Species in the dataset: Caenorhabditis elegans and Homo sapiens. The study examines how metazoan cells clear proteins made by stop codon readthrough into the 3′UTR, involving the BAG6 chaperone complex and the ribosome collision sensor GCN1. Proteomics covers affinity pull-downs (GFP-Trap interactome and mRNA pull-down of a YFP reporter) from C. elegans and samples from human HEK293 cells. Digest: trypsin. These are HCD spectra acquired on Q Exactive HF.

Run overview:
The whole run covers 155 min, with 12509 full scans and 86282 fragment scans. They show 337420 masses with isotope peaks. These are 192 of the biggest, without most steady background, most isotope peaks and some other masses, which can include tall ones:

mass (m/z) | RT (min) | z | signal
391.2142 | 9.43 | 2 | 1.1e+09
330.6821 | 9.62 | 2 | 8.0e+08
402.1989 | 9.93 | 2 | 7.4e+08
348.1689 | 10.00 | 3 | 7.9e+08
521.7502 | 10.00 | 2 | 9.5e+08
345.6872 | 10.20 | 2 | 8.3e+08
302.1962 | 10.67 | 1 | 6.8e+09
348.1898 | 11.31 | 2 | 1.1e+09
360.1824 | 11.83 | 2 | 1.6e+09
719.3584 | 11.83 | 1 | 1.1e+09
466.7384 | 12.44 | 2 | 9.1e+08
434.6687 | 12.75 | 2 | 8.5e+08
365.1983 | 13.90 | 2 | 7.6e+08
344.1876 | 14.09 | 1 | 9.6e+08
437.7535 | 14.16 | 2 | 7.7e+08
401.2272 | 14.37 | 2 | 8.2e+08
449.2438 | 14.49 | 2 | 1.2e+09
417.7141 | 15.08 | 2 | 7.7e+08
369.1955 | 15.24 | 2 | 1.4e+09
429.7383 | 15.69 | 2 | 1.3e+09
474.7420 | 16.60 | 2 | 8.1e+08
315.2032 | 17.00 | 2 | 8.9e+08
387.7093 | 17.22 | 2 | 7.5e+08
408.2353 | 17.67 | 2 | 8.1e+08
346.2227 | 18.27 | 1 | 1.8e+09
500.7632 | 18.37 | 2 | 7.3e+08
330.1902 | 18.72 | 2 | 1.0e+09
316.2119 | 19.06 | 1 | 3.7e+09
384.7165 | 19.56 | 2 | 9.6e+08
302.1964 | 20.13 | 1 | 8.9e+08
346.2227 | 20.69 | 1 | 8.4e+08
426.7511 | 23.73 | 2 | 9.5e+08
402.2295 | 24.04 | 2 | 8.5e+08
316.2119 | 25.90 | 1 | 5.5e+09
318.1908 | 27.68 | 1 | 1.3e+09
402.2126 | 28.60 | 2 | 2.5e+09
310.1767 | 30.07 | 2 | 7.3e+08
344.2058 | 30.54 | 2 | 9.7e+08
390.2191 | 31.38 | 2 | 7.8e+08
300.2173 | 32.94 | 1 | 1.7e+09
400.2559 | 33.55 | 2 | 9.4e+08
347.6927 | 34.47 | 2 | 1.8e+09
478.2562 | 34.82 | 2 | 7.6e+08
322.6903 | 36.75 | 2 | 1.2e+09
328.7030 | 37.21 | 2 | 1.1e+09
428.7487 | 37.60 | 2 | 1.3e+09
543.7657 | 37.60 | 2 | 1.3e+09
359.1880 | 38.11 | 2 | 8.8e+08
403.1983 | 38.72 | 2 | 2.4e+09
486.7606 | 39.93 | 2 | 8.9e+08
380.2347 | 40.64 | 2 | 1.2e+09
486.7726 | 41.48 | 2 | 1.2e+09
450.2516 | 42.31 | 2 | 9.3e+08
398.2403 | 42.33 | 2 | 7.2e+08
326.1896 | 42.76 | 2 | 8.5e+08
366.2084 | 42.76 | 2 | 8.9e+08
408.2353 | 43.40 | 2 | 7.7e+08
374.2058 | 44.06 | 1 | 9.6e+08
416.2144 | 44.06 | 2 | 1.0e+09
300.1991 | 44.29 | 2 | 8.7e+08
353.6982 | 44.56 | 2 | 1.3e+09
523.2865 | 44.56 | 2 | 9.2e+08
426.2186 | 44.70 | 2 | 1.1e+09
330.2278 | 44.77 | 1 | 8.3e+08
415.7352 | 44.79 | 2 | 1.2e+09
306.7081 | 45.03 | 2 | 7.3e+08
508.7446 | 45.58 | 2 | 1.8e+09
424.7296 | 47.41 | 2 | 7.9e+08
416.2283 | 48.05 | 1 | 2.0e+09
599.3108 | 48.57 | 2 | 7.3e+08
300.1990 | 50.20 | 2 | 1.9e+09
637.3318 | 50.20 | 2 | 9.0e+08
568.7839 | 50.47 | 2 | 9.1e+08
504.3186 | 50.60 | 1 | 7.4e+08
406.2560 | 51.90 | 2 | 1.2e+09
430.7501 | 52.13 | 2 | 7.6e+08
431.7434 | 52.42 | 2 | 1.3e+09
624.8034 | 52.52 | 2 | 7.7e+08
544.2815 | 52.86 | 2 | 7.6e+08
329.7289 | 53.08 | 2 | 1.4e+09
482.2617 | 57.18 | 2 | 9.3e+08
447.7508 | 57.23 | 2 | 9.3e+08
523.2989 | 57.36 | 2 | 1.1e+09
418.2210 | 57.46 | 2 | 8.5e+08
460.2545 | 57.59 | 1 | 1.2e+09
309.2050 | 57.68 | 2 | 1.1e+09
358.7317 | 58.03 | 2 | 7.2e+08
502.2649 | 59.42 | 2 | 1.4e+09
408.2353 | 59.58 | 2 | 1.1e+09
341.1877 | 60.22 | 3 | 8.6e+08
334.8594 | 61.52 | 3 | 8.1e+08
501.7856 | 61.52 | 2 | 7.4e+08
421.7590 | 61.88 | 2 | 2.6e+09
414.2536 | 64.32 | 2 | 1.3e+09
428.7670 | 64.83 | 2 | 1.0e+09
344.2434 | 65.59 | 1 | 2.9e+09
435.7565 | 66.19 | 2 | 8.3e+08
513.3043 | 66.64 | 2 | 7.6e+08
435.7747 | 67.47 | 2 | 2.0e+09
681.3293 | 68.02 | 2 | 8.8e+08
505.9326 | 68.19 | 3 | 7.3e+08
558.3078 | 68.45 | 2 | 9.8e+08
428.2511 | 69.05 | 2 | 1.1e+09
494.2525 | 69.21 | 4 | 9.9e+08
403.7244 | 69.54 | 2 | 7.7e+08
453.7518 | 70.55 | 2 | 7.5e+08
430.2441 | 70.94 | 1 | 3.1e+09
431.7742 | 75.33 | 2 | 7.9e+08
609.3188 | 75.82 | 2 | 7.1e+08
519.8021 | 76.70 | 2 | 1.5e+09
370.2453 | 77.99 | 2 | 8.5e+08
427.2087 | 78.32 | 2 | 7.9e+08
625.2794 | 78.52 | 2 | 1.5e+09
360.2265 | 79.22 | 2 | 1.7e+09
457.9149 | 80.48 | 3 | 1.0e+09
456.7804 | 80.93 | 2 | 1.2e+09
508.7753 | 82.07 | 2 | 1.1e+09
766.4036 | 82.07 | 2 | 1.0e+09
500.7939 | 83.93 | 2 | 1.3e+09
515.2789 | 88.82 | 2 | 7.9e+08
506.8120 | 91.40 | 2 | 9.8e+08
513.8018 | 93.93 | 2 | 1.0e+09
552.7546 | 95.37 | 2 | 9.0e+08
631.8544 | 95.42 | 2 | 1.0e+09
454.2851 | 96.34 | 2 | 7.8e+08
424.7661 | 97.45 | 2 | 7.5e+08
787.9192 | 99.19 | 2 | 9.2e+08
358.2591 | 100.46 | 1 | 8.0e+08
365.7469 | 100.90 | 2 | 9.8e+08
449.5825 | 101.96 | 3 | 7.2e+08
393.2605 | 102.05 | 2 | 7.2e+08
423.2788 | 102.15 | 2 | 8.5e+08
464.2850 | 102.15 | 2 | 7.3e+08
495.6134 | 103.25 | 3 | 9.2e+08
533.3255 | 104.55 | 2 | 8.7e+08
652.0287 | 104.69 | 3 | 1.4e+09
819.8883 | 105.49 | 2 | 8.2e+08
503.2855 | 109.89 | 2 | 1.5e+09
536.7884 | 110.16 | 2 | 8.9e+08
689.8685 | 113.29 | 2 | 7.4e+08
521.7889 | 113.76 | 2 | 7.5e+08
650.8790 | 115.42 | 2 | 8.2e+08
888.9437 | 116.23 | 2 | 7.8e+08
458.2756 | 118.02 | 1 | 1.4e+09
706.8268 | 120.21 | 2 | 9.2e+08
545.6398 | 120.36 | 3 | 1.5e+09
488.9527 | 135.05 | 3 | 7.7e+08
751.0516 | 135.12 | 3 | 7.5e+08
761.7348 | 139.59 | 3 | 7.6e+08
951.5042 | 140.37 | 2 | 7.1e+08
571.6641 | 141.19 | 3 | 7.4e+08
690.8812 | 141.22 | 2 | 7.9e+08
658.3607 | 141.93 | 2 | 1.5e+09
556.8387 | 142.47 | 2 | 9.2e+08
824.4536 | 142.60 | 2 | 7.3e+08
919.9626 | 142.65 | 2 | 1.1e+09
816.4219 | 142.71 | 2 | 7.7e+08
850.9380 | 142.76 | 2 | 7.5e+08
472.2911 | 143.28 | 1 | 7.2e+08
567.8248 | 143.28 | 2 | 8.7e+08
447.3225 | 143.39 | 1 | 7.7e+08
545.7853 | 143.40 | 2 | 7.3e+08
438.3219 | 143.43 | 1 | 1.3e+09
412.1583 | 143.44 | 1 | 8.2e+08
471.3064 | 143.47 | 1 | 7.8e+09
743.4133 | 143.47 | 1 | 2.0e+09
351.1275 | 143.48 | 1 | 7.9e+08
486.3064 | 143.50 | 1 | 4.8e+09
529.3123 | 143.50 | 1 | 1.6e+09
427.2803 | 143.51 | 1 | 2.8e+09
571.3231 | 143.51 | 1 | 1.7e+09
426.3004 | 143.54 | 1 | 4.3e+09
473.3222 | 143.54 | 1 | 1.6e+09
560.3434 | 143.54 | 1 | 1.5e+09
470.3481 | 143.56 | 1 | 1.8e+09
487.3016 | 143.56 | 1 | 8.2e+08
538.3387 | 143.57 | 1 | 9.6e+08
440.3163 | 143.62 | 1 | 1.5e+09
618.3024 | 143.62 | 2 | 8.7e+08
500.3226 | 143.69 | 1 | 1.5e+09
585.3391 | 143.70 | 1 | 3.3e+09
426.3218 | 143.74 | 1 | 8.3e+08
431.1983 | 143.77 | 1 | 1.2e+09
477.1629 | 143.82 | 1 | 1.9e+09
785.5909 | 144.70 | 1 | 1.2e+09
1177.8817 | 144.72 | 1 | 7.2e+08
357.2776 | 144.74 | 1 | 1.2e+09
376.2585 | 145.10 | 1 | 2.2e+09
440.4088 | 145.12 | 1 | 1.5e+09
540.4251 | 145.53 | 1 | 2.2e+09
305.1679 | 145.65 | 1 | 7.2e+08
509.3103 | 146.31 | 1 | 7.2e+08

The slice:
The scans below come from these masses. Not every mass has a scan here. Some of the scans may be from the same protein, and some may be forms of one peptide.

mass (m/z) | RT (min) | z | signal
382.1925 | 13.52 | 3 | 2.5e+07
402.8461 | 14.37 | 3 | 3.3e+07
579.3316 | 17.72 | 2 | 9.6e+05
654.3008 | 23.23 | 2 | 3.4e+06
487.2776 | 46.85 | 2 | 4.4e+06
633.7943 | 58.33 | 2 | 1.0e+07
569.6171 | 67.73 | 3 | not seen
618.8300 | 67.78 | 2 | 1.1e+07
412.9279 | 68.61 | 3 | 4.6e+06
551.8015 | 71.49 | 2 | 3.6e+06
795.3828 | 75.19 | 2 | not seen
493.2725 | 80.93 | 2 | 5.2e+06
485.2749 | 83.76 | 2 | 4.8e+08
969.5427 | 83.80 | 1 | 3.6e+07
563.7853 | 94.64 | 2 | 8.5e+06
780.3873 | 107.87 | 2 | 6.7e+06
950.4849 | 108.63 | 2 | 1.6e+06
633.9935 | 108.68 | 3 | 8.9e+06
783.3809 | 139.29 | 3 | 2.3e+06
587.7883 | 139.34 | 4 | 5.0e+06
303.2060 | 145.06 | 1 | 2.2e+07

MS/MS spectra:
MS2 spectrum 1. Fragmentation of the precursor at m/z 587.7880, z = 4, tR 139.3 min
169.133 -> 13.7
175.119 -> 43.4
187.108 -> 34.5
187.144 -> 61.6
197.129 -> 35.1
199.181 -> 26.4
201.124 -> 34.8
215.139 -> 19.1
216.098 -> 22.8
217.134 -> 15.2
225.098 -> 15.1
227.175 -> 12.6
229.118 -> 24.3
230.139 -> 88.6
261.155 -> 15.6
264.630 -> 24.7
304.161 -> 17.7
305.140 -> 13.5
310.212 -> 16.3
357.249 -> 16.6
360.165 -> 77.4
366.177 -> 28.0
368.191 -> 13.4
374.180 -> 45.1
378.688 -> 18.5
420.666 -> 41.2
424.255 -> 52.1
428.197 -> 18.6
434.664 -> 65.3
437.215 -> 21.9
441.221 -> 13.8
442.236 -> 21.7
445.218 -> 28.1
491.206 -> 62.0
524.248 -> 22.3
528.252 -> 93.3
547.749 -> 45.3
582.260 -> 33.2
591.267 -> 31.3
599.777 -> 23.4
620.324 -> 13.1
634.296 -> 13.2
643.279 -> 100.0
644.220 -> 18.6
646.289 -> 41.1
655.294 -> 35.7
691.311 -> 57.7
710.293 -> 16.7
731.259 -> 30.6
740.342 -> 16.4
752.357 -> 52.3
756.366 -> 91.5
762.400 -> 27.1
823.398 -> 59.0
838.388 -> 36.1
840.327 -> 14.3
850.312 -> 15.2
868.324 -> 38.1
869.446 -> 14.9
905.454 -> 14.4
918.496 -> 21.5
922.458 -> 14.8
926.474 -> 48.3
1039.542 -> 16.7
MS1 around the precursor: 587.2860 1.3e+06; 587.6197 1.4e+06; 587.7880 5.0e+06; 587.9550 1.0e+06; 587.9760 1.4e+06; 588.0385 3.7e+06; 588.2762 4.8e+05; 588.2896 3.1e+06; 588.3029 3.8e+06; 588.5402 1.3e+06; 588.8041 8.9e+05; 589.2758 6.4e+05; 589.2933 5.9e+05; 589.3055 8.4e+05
Fragment annotation:
175.119	y_1
304.161	y_2
441.221	y_3
528.252	y_4
264.630	y_4²⁺
643.279	y_5
756.366	y_6
378.688	y_6²⁺
869.446	y_7
926.474	y_8
1039.542	y_9
731.259	b_6
868.324	b_7
434.664	b_7²⁺
491.206	b_8²⁺
547.749	b_9²⁺
591.267	b_10²⁺
655.294	b_11²⁺
740.342	b_13²⁺
850.312	b_7-H2O
582.260	b_10-H2O²⁺
646.289	b_11-H2O²⁺
840.327	a_7
199.181	int(IL-CO)
201.124	int(LS)
216.098	int(SQ)
225.098	int(SH)
227.175	int(IL)
229.118	int(LD)
Candidate: (ac)-SFHDDSHILSQLGILDSHER
Reliability: very strong

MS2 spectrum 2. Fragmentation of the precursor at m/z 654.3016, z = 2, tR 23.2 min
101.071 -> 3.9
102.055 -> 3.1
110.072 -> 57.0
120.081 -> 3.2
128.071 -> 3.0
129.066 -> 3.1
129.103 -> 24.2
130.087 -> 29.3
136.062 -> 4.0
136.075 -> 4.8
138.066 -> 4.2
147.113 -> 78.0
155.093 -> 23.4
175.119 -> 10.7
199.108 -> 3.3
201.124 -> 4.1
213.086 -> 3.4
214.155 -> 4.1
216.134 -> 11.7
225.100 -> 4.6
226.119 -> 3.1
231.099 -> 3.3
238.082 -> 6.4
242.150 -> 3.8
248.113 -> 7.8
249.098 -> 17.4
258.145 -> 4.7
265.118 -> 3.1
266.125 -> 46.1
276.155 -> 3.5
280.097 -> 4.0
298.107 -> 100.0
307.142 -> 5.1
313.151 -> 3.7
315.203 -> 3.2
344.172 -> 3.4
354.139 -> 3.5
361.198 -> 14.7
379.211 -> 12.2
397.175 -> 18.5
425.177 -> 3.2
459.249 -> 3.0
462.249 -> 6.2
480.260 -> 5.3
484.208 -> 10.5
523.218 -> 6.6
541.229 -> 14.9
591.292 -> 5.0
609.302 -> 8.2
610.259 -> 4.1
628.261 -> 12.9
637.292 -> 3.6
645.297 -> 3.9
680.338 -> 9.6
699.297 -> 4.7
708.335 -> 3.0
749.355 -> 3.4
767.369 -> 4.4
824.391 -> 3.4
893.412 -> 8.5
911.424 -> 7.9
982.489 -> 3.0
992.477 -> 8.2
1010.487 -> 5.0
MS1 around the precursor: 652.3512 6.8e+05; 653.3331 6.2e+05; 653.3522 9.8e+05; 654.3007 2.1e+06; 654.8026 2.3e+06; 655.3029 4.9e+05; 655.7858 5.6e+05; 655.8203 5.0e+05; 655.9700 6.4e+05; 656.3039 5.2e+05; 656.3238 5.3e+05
Fragment annotation: no ion series assigned
Candidate: no reliable match

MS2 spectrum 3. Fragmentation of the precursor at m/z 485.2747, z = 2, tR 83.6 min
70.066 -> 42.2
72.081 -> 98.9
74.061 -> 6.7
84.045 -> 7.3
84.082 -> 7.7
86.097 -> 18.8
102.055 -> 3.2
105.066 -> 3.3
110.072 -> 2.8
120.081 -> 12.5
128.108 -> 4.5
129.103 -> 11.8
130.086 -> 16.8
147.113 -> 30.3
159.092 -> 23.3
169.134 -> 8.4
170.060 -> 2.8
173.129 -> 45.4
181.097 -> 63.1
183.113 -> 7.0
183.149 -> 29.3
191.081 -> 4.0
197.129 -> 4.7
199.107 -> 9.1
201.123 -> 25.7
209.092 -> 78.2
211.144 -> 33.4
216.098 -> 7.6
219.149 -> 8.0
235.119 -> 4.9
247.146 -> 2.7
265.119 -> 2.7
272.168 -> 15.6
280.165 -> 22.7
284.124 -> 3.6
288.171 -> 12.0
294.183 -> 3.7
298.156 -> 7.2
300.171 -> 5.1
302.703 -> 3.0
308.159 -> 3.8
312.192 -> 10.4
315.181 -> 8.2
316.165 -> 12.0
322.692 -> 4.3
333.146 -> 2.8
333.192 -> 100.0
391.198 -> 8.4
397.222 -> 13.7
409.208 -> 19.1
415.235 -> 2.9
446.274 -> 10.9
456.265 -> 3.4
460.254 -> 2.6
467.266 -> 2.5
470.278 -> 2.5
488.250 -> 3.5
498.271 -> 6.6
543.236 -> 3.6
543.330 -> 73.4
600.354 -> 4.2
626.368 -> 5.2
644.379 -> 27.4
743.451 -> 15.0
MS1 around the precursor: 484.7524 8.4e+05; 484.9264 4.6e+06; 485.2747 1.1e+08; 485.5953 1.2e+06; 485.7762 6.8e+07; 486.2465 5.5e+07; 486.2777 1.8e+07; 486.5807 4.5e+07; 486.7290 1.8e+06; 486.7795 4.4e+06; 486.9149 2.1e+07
Fragment annotation:
147.113	y_1
333.192	y_2
446.274	y_3
543.330	y_4
272.168	y_4²⁺
644.379	y_5
322.692	y_5²⁺
743.451	y_6
129.103	y_1-H2O
130.086	y_1-NH3
315.181	y_2-H2O
316.165	y_2-NH3
626.368	y_5-H2O
209.092	b_2-H2O
308.159	b_3-H2O
409.208	b_4-H2O
102.055	a_1
199.107	a_2
169.134	int(PV-CO)
173.129	int(VT-CO)
183.113	int(VT-H2O)
183.149	int(PI-CO)
197.129	int(PV)
201.123	int(VT)
211.144	int(PI)
294.183	int(TPI-H2O)
300.171	int(IW)
312.192	int(TPI)
397.222	int(PIW)
498.271	int(TPIW)
70.066	imm(P)
72.081	imm(V)
74.061	imm(T)
84.045	imm(E-H2O)
84.082	imm(K-NH3)
86.097	imm(L/I)
159.092	imm(W)
Candidate: EPVTPIWK
Reliability: very strong

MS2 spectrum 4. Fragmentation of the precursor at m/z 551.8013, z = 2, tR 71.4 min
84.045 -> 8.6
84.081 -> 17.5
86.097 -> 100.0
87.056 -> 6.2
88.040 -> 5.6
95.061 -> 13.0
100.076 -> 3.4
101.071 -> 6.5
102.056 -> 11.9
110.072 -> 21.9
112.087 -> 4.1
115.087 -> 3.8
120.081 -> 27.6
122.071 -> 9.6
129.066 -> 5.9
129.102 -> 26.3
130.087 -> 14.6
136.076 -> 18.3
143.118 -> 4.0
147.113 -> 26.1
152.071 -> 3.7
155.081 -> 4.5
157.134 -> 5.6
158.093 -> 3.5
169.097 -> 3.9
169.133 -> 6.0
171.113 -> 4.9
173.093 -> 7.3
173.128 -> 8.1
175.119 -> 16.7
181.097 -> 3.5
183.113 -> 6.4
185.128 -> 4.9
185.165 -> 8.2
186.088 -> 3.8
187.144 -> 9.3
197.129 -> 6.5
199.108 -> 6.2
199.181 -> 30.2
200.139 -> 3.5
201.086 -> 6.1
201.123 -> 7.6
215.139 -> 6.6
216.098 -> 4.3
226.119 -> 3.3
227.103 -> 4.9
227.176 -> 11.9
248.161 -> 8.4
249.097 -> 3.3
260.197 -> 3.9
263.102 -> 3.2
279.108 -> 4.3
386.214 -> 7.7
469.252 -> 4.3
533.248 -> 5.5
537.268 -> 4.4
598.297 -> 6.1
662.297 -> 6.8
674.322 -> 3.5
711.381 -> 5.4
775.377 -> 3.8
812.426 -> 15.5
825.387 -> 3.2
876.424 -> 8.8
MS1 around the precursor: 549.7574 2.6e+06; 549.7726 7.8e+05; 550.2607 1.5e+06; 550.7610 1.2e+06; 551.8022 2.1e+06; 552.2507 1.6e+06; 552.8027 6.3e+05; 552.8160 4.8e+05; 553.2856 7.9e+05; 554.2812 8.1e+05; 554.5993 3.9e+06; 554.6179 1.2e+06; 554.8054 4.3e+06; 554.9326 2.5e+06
Fragment annotation:
175.119	y_1
386.214	y_3
533.248	y_4
662.297	y_5
775.377	y_6
876.424	y_7
227.176	b_2
158.093	y_1-NH3
469.252	y_4-CH4SO
598.297	y_5-CH4SO
711.381	y_6-CH4SO
812.426	y_7-CH4SO
199.181	a_2
84.045	imm(E-H2O)
86.097	imm(L/I)
87.056	imm(N)
102.056	imm(E)
112.087	imm(R-NH3)
Candidate: ILTLEM(ox)PNR
Reliability: very strong

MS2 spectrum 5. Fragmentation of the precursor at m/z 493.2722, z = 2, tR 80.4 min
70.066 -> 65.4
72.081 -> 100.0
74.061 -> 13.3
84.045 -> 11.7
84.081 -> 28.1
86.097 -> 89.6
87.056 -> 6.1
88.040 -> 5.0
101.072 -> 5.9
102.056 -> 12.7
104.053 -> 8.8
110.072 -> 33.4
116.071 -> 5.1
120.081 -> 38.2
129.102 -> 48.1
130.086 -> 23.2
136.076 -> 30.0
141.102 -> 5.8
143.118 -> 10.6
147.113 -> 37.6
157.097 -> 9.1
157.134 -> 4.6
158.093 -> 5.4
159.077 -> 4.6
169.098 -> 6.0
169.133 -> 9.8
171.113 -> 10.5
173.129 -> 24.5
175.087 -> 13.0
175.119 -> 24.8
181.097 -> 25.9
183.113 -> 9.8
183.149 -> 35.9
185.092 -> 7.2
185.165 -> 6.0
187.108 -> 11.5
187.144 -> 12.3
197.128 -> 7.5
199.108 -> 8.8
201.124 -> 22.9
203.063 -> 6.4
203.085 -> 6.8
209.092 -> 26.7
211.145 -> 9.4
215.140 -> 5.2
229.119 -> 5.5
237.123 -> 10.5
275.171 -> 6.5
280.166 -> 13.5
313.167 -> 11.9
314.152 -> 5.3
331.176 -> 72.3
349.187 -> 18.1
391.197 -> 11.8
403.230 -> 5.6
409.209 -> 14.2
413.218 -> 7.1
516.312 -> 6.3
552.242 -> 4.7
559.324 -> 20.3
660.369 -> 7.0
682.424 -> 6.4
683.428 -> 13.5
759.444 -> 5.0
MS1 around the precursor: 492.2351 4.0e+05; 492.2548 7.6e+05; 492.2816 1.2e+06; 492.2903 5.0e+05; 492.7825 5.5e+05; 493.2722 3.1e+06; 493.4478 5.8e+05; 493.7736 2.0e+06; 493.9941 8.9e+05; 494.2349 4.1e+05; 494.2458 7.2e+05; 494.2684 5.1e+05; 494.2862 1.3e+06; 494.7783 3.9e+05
Compared with scan 3, this peptide measures about 16.00 Da heavier. Shared peaks include scan 3's y_1. Shifted by that mass, divided by the ion's charge: that scan's y_2 to 349.187, y_4 to 559.324, y_4²⁺ to 280.166, y_5 to 660.369, y_6 to 759.444.
Fragment annotation:
147.113	y_1
349.187	y_2
559.324	y_4
280.166	y_4²⁺
660.369	y_5
759.444	y_6
129.102	y_1-H2O
130.086	y_1-NH3
331.176	y_2-H2O
209.092	b_2-H2O
409.209	b_4-H2O
102.056	a_1
199.108	a_2
413.218	int(PIW(ox))
70.066	imm(P)
72.081	imm(V)
74.061	imm(T)
84.045	imm(E-H2O)
84.081	imm(K-NH3)
86.097	imm(L/I)
Candidate: EPVTPIW(ox)K
Reliability: strong

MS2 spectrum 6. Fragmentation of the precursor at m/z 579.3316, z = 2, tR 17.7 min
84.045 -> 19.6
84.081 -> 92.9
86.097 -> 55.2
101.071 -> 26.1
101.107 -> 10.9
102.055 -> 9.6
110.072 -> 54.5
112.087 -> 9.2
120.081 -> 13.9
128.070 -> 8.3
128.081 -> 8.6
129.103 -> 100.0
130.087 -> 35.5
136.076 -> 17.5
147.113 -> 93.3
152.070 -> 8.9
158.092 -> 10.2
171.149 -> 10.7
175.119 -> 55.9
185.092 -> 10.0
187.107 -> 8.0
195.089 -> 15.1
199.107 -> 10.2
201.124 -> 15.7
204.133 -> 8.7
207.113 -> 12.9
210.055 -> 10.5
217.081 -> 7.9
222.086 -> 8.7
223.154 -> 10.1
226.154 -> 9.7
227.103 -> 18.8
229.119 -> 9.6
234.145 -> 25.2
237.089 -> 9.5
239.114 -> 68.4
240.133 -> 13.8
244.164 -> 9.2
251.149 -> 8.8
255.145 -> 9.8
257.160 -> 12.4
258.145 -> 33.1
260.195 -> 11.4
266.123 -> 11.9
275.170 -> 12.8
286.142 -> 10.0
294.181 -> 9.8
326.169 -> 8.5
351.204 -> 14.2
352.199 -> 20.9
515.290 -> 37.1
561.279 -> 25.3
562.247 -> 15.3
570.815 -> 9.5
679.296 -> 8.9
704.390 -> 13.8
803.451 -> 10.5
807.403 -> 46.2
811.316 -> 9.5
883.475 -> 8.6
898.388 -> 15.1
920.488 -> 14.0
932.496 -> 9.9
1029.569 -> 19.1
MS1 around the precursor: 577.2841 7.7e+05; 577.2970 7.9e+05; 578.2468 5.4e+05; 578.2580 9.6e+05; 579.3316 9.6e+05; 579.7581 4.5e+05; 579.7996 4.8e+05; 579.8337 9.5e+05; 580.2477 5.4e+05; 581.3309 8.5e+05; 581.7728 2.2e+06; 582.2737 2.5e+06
Fragment annotation:
147.113	y_1
275.170	y_2
704.390	y_7
803.451	y_8
932.496	y_9
1029.569	y_10
515.290	y_10²⁺
226.154	b_2
883.475	b_9
129.103	y_1-H2O
130.087	y_1-NH3
257.160	y_2-H2O
258.145	y_2-NH3
101.107	a_1
570.815	precursor-NH3²⁺
326.169	int(PEV)
84.045	imm(E-H2O)
84.081	imm(K-NH3)
101.071	imm(Q)
102.055	imm(E)
Candidate: KPEVATGTVQK
Reliability: very strong

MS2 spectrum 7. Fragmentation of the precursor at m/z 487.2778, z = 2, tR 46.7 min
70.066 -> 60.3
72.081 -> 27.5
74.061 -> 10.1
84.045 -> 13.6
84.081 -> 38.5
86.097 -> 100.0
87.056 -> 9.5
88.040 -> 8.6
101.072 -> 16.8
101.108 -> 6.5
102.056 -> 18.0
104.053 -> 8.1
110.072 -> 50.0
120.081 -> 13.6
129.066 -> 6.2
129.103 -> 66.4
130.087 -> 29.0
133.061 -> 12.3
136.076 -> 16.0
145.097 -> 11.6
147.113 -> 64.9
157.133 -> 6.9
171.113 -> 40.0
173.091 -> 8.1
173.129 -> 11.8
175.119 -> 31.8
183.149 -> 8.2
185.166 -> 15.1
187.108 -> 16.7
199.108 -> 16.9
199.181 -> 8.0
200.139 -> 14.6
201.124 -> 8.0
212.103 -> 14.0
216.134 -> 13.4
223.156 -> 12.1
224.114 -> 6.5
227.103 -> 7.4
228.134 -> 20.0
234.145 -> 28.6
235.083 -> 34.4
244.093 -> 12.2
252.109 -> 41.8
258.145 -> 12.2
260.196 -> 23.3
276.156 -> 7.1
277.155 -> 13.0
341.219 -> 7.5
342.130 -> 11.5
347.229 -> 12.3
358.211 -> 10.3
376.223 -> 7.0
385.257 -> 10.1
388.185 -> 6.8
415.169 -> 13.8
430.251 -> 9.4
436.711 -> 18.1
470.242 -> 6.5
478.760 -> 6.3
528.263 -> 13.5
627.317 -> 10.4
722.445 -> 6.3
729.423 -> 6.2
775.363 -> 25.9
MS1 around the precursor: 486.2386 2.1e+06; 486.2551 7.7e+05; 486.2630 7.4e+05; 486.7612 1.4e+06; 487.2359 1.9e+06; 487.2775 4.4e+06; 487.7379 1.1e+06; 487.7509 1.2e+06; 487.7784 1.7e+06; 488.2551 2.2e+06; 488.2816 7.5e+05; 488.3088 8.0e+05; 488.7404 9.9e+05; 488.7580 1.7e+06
Fragment annotation:
147.113	y_1
234.145	y_2
347.229	y_3
722.445	y_6
430.251	y_7²⁺
252.109	b_2
415.169	b_3
129.103	y_1-H2O
130.087	y_1-NH3
216.134	y_2-H2O
235.083	b_2-NH3
87.056	a_1
224.114	a_2
478.760	precursor-NH3²⁺
173.129	int(LS-CO)
201.124	int(LS)
277.155	int(YL)
376.223	int(YLV)
72.081	imm(V)
84.081	imm(K-NH3)
86.097	imm(L/I)
101.108	imm(K)
110.072	imm(H)
136.076	imm(Y)
Candidate: NHYLVLSK
Reliability: very strong

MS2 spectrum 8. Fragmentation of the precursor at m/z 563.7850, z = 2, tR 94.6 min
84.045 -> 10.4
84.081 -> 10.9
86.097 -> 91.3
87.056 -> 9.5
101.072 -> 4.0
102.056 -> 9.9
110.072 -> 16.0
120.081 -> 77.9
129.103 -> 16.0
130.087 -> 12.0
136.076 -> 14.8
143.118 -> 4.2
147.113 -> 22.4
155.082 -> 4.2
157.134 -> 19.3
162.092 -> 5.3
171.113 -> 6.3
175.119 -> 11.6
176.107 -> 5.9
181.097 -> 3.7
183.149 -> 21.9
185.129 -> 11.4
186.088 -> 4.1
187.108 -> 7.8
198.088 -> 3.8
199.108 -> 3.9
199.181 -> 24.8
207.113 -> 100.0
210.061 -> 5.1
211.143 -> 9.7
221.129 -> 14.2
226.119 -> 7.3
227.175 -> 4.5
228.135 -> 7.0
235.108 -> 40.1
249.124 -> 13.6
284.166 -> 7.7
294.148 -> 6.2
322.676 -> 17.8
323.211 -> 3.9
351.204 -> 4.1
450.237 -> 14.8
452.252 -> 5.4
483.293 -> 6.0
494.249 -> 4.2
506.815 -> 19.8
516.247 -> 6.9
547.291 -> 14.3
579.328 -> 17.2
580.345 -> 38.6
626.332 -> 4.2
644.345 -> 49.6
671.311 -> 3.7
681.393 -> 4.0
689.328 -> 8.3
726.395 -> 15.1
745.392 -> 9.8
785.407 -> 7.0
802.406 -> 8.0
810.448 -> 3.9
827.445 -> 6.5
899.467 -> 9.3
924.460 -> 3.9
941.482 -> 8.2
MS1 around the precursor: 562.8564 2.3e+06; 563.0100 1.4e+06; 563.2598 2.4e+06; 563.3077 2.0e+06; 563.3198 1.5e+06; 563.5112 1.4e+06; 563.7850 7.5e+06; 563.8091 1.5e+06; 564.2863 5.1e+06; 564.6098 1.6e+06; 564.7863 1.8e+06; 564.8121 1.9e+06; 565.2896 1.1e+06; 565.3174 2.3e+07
Fragment annotation:
147.113	y_1
294.148	y_2
450.237	y_4
547.291	y_5
644.345	y_6
322.676	y_6²⁺
745.392	y_7
235.108	b_2
129.103	y_1-H2O
130.087	y_1-NH3
483.293	y_5-CH4SO
580.345	y_6-CH4SO
681.393	y_7-CH4SO
207.113	a_2
351.204	int(PPGV)
84.081	imm(K-NH3)
120.081	imm(F)
Candidate: SFFTPPGVM(ox)K
Reliability: very strong

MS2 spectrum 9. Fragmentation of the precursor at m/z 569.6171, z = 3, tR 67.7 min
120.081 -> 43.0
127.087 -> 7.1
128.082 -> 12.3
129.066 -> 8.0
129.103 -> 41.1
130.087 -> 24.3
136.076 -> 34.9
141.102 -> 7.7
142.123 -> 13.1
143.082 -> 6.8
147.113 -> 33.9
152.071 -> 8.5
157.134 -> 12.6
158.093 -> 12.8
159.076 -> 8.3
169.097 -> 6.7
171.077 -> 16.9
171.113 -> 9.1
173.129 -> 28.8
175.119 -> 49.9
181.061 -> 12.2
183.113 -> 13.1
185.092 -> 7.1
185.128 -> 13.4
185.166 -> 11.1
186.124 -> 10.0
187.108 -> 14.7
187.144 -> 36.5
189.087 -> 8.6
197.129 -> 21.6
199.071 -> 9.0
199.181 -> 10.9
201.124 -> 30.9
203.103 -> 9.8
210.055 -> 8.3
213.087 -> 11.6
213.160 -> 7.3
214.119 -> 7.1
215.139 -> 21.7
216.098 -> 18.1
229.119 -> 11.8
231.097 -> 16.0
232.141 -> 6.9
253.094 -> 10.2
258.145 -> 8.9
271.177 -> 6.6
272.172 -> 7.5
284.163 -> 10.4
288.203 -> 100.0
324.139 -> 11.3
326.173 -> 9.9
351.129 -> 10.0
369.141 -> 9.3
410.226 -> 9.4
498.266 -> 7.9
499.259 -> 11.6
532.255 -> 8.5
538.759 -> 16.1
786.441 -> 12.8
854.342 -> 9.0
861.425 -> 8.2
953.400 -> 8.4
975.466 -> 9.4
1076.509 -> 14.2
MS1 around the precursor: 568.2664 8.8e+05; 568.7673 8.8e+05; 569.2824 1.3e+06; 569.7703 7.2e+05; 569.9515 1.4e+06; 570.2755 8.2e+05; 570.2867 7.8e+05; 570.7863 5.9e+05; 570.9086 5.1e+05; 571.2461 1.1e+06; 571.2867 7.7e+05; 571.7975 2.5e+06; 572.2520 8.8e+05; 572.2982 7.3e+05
Fragment annotation:
147.113	y_1
499.259	y_4
861.425	y_7
975.466	y_8
1076.509	y_9
538.759	y_9²⁺
129.103	y_1-H2O
130.087	y_1-NH3
199.071	b_2-H2O
189.087	a_2
120.081	imm(F)
Candidate: ESTSLITNSFQHQSK
Reliability: strong

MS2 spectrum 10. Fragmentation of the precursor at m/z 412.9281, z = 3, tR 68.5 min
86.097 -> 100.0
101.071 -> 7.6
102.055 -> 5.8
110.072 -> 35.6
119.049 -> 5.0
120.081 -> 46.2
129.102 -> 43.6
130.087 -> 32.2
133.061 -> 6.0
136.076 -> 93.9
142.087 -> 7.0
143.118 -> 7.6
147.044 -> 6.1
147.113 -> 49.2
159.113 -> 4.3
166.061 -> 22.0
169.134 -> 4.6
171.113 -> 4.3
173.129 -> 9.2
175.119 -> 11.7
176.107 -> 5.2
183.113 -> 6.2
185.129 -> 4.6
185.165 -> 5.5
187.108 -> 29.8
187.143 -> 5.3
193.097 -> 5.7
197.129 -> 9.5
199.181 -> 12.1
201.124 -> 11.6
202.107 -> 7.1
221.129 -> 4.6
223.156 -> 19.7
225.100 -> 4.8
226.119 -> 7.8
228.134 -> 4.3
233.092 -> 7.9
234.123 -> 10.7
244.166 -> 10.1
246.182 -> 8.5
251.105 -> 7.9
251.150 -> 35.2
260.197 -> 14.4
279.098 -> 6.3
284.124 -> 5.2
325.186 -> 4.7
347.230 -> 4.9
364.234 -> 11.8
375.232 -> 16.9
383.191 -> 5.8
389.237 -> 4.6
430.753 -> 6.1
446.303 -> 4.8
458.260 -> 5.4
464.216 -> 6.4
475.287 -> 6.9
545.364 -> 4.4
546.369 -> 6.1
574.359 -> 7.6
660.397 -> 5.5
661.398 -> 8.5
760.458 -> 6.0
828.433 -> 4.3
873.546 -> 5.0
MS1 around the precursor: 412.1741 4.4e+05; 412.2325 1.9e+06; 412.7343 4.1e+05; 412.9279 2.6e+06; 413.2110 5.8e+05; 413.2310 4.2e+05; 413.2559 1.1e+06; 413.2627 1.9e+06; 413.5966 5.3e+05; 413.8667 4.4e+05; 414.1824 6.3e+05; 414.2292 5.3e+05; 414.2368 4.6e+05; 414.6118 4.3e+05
Fragment annotation:
147.113	y_1
246.182	y_2
347.230	y_3
475.287	y_4
574.359	y_5
760.458	y_6
873.546	y_7
375.232	y_9³⁺
251.150	b_2
364.234	b_3
129.102	y_1-H2O
130.087	y_1-NH3
458.260	y_4-NH3
223.156	a_2
86.097	imm(L/I)
101.071	imm(Q)
110.072	imm(H)
Candidate: IHILK(cm)VQTVK
Reliability: moderate

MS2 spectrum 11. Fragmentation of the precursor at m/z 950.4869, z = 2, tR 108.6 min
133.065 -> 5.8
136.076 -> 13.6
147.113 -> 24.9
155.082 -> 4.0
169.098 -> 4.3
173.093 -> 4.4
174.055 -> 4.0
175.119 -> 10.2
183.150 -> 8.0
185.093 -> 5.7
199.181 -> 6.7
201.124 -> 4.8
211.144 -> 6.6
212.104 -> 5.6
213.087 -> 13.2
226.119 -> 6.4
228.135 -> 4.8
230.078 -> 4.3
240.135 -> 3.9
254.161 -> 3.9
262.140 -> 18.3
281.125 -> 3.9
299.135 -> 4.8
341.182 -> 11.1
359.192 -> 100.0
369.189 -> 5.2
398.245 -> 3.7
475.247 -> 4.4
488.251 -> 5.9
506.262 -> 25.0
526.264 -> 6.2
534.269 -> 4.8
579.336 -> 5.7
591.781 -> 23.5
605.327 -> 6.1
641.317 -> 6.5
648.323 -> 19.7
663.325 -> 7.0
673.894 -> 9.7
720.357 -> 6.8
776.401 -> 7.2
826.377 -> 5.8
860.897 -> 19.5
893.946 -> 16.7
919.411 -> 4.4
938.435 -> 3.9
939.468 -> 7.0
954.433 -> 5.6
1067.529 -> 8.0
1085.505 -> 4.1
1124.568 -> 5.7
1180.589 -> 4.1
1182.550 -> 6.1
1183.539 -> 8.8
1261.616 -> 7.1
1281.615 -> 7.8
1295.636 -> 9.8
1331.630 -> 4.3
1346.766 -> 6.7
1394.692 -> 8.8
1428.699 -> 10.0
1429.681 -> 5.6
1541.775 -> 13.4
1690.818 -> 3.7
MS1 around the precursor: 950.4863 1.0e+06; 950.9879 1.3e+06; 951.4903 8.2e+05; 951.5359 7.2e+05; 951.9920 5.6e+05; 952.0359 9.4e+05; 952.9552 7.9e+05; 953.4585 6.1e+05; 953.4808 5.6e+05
Fragment annotation:
147.113	y_1
262.140	y_2
359.192	y_3
506.262	y_4
605.327	y_5
720.357	y_6
1124.568	y_9
1261.616	y_10
893.946	y_16²⁺
211.144	b_2
776.401	b_8
939.468	b_9
1067.529	b_10
534.269	b_10²⁺
1295.636	b_12
648.323	b_12²⁺
1394.692	b_13
1541.775	b_14
341.182	y_3-H2O
488.251	y_4-H2O
183.150	a_2
155.082	int(PG)
185.093	int(PD-CO)
212.104	int(PGG)
213.087	int(PD)
228.135	int(VQ)
299.135	int(PGGS)
526.264	int(PGGSVQ)
136.076	imm(Y)
Candidate: IPGGSVQHYQIDVFPDK
Reliability: very strong

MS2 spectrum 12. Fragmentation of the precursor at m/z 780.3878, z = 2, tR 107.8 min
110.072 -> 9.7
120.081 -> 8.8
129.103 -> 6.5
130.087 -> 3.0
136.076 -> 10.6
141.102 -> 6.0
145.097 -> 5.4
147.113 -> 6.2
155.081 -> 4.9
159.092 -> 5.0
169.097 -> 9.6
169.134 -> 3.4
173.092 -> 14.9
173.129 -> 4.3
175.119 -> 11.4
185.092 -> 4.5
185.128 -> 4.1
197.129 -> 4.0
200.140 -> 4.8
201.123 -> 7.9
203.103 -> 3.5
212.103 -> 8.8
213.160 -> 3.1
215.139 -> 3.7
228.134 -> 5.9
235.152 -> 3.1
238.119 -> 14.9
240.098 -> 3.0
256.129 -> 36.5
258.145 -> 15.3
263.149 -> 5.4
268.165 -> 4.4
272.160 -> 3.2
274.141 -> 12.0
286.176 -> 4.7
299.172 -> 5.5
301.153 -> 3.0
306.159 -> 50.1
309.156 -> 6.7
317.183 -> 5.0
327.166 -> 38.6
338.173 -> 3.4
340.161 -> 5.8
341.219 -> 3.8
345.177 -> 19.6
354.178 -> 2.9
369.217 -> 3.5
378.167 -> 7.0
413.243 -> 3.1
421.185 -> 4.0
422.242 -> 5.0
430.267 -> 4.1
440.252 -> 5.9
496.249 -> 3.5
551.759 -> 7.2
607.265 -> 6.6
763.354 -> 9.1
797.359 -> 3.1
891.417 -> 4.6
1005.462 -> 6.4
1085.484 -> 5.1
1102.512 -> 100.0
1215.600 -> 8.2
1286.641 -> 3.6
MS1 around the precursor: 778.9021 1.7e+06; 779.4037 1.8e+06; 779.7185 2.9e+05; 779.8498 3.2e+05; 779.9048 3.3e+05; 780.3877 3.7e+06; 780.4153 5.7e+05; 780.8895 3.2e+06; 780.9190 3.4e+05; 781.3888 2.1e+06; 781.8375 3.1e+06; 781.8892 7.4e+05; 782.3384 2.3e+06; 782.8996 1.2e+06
Fragment annotation:
175.119	y_1
306.159	y_2
421.185	y_3
607.265	y_4
763.354	y_6
891.417	y_7
1005.462	y_8
1102.512	y_9
551.759	y_9²⁺
1215.600	y_10
1286.641	y_11
173.092	b_2
274.141	b_3
345.177	b_4
1085.484	y_9-NH3
155.081	b_2-H2O
256.129	b_3-H2O
327.166	b_4-H2O
440.252	b_5-H2O
145.097	a_2
317.183	a_4
185.092	int(TT-H2O)
185.128	int(AL)
203.103	int(TT)
212.103	int(PN)
268.165	int(TAL-H2O)
286.176	int(TAL)
340.161	int(PNQ)
496.249	int(PNQGV)
159.092	imm(W)
Candidate: ATTALPNQGVWDMR
Reliability: very strong

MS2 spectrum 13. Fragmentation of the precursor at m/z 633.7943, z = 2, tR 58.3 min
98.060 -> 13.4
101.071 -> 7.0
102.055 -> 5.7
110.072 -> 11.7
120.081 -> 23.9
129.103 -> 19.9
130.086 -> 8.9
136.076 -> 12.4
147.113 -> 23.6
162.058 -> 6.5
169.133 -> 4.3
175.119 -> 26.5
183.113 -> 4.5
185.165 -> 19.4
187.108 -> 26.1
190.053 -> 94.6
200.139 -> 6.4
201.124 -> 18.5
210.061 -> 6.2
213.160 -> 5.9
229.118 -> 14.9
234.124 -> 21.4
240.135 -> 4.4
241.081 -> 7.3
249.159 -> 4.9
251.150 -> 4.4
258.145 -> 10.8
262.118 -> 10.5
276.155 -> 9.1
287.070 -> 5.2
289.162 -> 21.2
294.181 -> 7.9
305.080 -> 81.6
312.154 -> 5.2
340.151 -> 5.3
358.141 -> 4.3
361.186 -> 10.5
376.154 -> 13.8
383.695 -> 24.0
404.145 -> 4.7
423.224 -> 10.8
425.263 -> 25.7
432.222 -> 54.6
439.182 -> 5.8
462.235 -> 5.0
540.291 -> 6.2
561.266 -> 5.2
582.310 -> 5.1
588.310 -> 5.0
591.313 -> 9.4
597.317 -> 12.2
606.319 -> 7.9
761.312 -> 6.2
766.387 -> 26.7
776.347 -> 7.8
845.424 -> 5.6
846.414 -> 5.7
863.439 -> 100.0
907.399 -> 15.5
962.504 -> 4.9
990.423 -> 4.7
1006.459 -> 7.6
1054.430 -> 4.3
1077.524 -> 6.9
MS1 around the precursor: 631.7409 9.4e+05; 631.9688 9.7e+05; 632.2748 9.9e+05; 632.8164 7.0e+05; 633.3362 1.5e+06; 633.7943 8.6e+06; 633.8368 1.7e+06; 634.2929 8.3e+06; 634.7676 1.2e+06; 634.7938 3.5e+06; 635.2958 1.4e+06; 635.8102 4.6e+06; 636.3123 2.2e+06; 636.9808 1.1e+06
Fragment annotation:
175.119	y_1
425.263	y_3
540.291	y_4
766.387	y_6
383.695	y_6²⁺
863.439	y_7
432.222	y_7²⁺
962.504	y_8
1077.524	y_9
190.053	b_1
305.080	b_2
404.145	b_3
845.424	y_7-H2O
846.414	y_7-NH3
241.081	b_2-CH4SO
287.070	b_2-H2O
340.151	b_3-CH4SO
162.058	a_1
376.154	a_3
251.150	int(HL)
294.181	int(VPP)
312.154	int(DVP)
423.224	int(VPPE)
439.182	int(PPED)
102.055	imm(E)
110.072	imm(H)
Candidate: (ac)-M(ox)DVPPEDHLR
Reliability: very strong

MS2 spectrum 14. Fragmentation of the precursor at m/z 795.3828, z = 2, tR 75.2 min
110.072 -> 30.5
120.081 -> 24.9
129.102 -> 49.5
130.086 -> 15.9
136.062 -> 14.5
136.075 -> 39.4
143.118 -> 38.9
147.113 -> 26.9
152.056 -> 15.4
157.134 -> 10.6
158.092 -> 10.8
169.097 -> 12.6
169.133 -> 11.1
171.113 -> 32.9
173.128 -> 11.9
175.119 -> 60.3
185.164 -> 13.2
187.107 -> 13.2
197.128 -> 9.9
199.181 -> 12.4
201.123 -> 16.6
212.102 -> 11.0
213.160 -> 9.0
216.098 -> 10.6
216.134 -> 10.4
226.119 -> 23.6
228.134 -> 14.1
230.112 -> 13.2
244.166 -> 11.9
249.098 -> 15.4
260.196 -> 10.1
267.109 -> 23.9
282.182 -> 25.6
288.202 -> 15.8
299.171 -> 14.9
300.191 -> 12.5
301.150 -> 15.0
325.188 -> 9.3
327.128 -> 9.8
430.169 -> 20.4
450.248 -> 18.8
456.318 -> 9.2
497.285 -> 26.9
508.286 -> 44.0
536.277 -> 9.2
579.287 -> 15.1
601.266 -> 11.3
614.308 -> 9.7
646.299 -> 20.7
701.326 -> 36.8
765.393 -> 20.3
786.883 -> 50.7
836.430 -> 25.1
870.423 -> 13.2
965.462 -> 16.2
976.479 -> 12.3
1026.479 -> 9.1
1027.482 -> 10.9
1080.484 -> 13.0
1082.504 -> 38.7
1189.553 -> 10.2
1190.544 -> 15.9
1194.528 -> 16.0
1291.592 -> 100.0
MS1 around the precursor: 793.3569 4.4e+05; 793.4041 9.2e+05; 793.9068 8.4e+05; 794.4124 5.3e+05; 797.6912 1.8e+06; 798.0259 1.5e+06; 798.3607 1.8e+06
Fragment annotation:
175.119	y_1
450.248	y_4
579.287	y_5
765.393	y_7
836.430	y_8
965.462	y_9
1080.484	y_10
1194.528	y_11
1291.592	y_12
646.299	y_12²⁺
171.113	b_2
299.171	b_3
158.092	y_1-NH3
701.326	y_13-H2O²⁺
143.118	a_2
786.883	precursor-NH3²⁺
325.188	int(VQP)
327.128	int(PND)
120.081	imm(F)
Candidate: AVQPNDEASVEGFAR
Reliability: very strong

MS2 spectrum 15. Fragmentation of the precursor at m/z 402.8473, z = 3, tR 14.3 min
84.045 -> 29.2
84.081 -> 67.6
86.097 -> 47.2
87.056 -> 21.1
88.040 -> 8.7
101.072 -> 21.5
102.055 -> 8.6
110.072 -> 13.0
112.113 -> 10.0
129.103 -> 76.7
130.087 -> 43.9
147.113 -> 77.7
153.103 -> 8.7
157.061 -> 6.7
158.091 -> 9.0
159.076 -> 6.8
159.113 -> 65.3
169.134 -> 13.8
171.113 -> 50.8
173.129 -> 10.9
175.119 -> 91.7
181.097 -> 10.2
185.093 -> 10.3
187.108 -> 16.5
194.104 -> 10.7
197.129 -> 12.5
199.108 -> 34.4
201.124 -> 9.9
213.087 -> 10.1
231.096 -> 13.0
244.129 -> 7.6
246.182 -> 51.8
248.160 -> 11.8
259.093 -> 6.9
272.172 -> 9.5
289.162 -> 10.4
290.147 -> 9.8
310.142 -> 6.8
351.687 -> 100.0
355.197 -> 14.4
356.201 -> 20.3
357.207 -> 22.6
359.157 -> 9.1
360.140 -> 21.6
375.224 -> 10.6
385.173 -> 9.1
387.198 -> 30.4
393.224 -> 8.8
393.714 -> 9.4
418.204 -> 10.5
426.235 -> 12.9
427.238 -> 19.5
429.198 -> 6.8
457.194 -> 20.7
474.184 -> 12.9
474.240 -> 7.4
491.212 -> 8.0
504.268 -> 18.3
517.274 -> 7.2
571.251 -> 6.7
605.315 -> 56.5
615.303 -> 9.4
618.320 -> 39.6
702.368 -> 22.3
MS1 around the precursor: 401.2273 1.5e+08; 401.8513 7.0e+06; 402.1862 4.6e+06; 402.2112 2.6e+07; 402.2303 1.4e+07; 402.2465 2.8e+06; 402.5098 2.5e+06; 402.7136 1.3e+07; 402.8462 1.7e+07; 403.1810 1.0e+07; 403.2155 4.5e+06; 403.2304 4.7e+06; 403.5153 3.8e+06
Fragment annotation: no ion series assigned
Candidate: no reliable match

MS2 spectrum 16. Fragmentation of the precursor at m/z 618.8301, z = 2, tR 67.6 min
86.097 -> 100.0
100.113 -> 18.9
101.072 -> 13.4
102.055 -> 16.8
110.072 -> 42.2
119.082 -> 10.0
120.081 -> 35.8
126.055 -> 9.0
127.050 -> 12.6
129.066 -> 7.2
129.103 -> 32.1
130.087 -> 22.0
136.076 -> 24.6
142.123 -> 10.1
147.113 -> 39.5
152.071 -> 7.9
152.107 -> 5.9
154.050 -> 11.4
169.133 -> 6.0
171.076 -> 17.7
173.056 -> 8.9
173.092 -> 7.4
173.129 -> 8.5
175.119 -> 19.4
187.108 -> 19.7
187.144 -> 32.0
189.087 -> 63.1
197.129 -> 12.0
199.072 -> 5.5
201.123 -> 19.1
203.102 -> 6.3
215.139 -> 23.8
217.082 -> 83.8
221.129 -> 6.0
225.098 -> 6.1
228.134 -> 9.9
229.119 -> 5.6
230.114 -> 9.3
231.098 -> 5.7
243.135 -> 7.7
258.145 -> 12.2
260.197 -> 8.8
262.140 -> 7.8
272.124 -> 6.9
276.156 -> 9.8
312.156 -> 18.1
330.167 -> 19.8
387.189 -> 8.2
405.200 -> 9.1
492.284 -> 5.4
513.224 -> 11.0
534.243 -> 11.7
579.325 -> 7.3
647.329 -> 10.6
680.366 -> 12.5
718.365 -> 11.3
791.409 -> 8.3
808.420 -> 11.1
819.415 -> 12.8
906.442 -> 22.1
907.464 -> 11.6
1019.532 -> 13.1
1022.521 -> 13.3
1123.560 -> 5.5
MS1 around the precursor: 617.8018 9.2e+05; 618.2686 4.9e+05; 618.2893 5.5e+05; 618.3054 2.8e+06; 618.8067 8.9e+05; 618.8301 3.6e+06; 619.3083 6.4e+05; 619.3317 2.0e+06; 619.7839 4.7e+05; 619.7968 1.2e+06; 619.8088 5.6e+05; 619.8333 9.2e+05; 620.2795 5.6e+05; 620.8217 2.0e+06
Fragment annotation:
147.113	y_1
260.197	y_2
492.284	y_4
579.325	y_5
680.366	y_6
808.420	y_7
1022.521	y_9
1123.560	y_10
215.139	b_2
330.167	b_3
129.103	y_1-H2O
130.087	y_1-NH3
197.129	b_2-H2O
312.156	b_3-H2O
187.144	a_2
86.097	imm(L/I)
101.072	imm(Q)
Candidate: LTDVQTSTMIK
Reliability: very strong
Likely interfering peptide: SELSTALEEEK (2+, m/z 618.31): b_2 217.082, y_2 276.156, y_3 405.200, y_4 534.243, y_5 647.329, y_6 718.365, y_7 819.415, y_8 906.442, y_9 1019.532

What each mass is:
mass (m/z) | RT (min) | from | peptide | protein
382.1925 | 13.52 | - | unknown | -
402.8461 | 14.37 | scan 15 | unknown | -
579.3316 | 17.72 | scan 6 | KPEVATGTVQK | pdtf-1
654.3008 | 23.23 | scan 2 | unknown | -
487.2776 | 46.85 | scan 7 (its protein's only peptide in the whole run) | NHYLVLSK | hint-3 (rests on one peptide)
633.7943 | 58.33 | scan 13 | (ac)-M(ox)DVPPEDHLR | pipp-4p
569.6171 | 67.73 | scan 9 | ESTSLITNSFQHQSK | npp-15
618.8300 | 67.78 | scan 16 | LTDVQTSTMIK | alg-2
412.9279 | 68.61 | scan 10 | IHILK(cm)VQTVK (uncertain) | rpl-18A, if the peptide is right
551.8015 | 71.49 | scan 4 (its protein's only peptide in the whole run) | ILTLEM(ox)PNR | hpo-8 (rests on one peptide)
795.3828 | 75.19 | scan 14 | AVQPNDEASVEGFAR | npp-15
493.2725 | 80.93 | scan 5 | EPVTPIW(ox)K | rpl-18A
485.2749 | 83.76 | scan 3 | EPVTPIWK | rpl-18A
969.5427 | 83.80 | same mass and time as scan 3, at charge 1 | EPVTPIWK | rpl-18A
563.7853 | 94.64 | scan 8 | SFFTPPGVM(ox)K | alg-2
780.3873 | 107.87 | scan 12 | ATTALPNQGVWDMR | alg-2
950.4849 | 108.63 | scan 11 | IPGGSVQHYQIDVFPDK | alg-2
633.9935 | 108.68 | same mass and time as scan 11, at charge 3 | IPGGSVQHYQIDVFPDK | alg-2
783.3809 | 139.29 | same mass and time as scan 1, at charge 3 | (ac)-SFHDDSHILSQLGILDSHER | pdtf-1
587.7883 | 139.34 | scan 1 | (ac)-SFHDDSHILSQLGILDSHER | pdtf-1
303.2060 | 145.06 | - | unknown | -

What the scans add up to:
- Scans 1 and 6: 2 peptides of Permeability-Determining Transcription Factor (pdtf-1, Q22806). These scans cover residues 2-21 and 275-285 of its 708 residues.
- Scans 8, 11, 12 and 16: 4 peptides of Protein argonaute-1 (alg-2, O16720). These scans cover residues 88-104, 219-228, 404-414 and 474-487 of its 910 residues.
- Scans 9 and 14: 2 peptides of Nuclear pore complex protein 15 (npp-15, P34343). These scans cover residues 211-225 and 947-961 of its 1129 residues.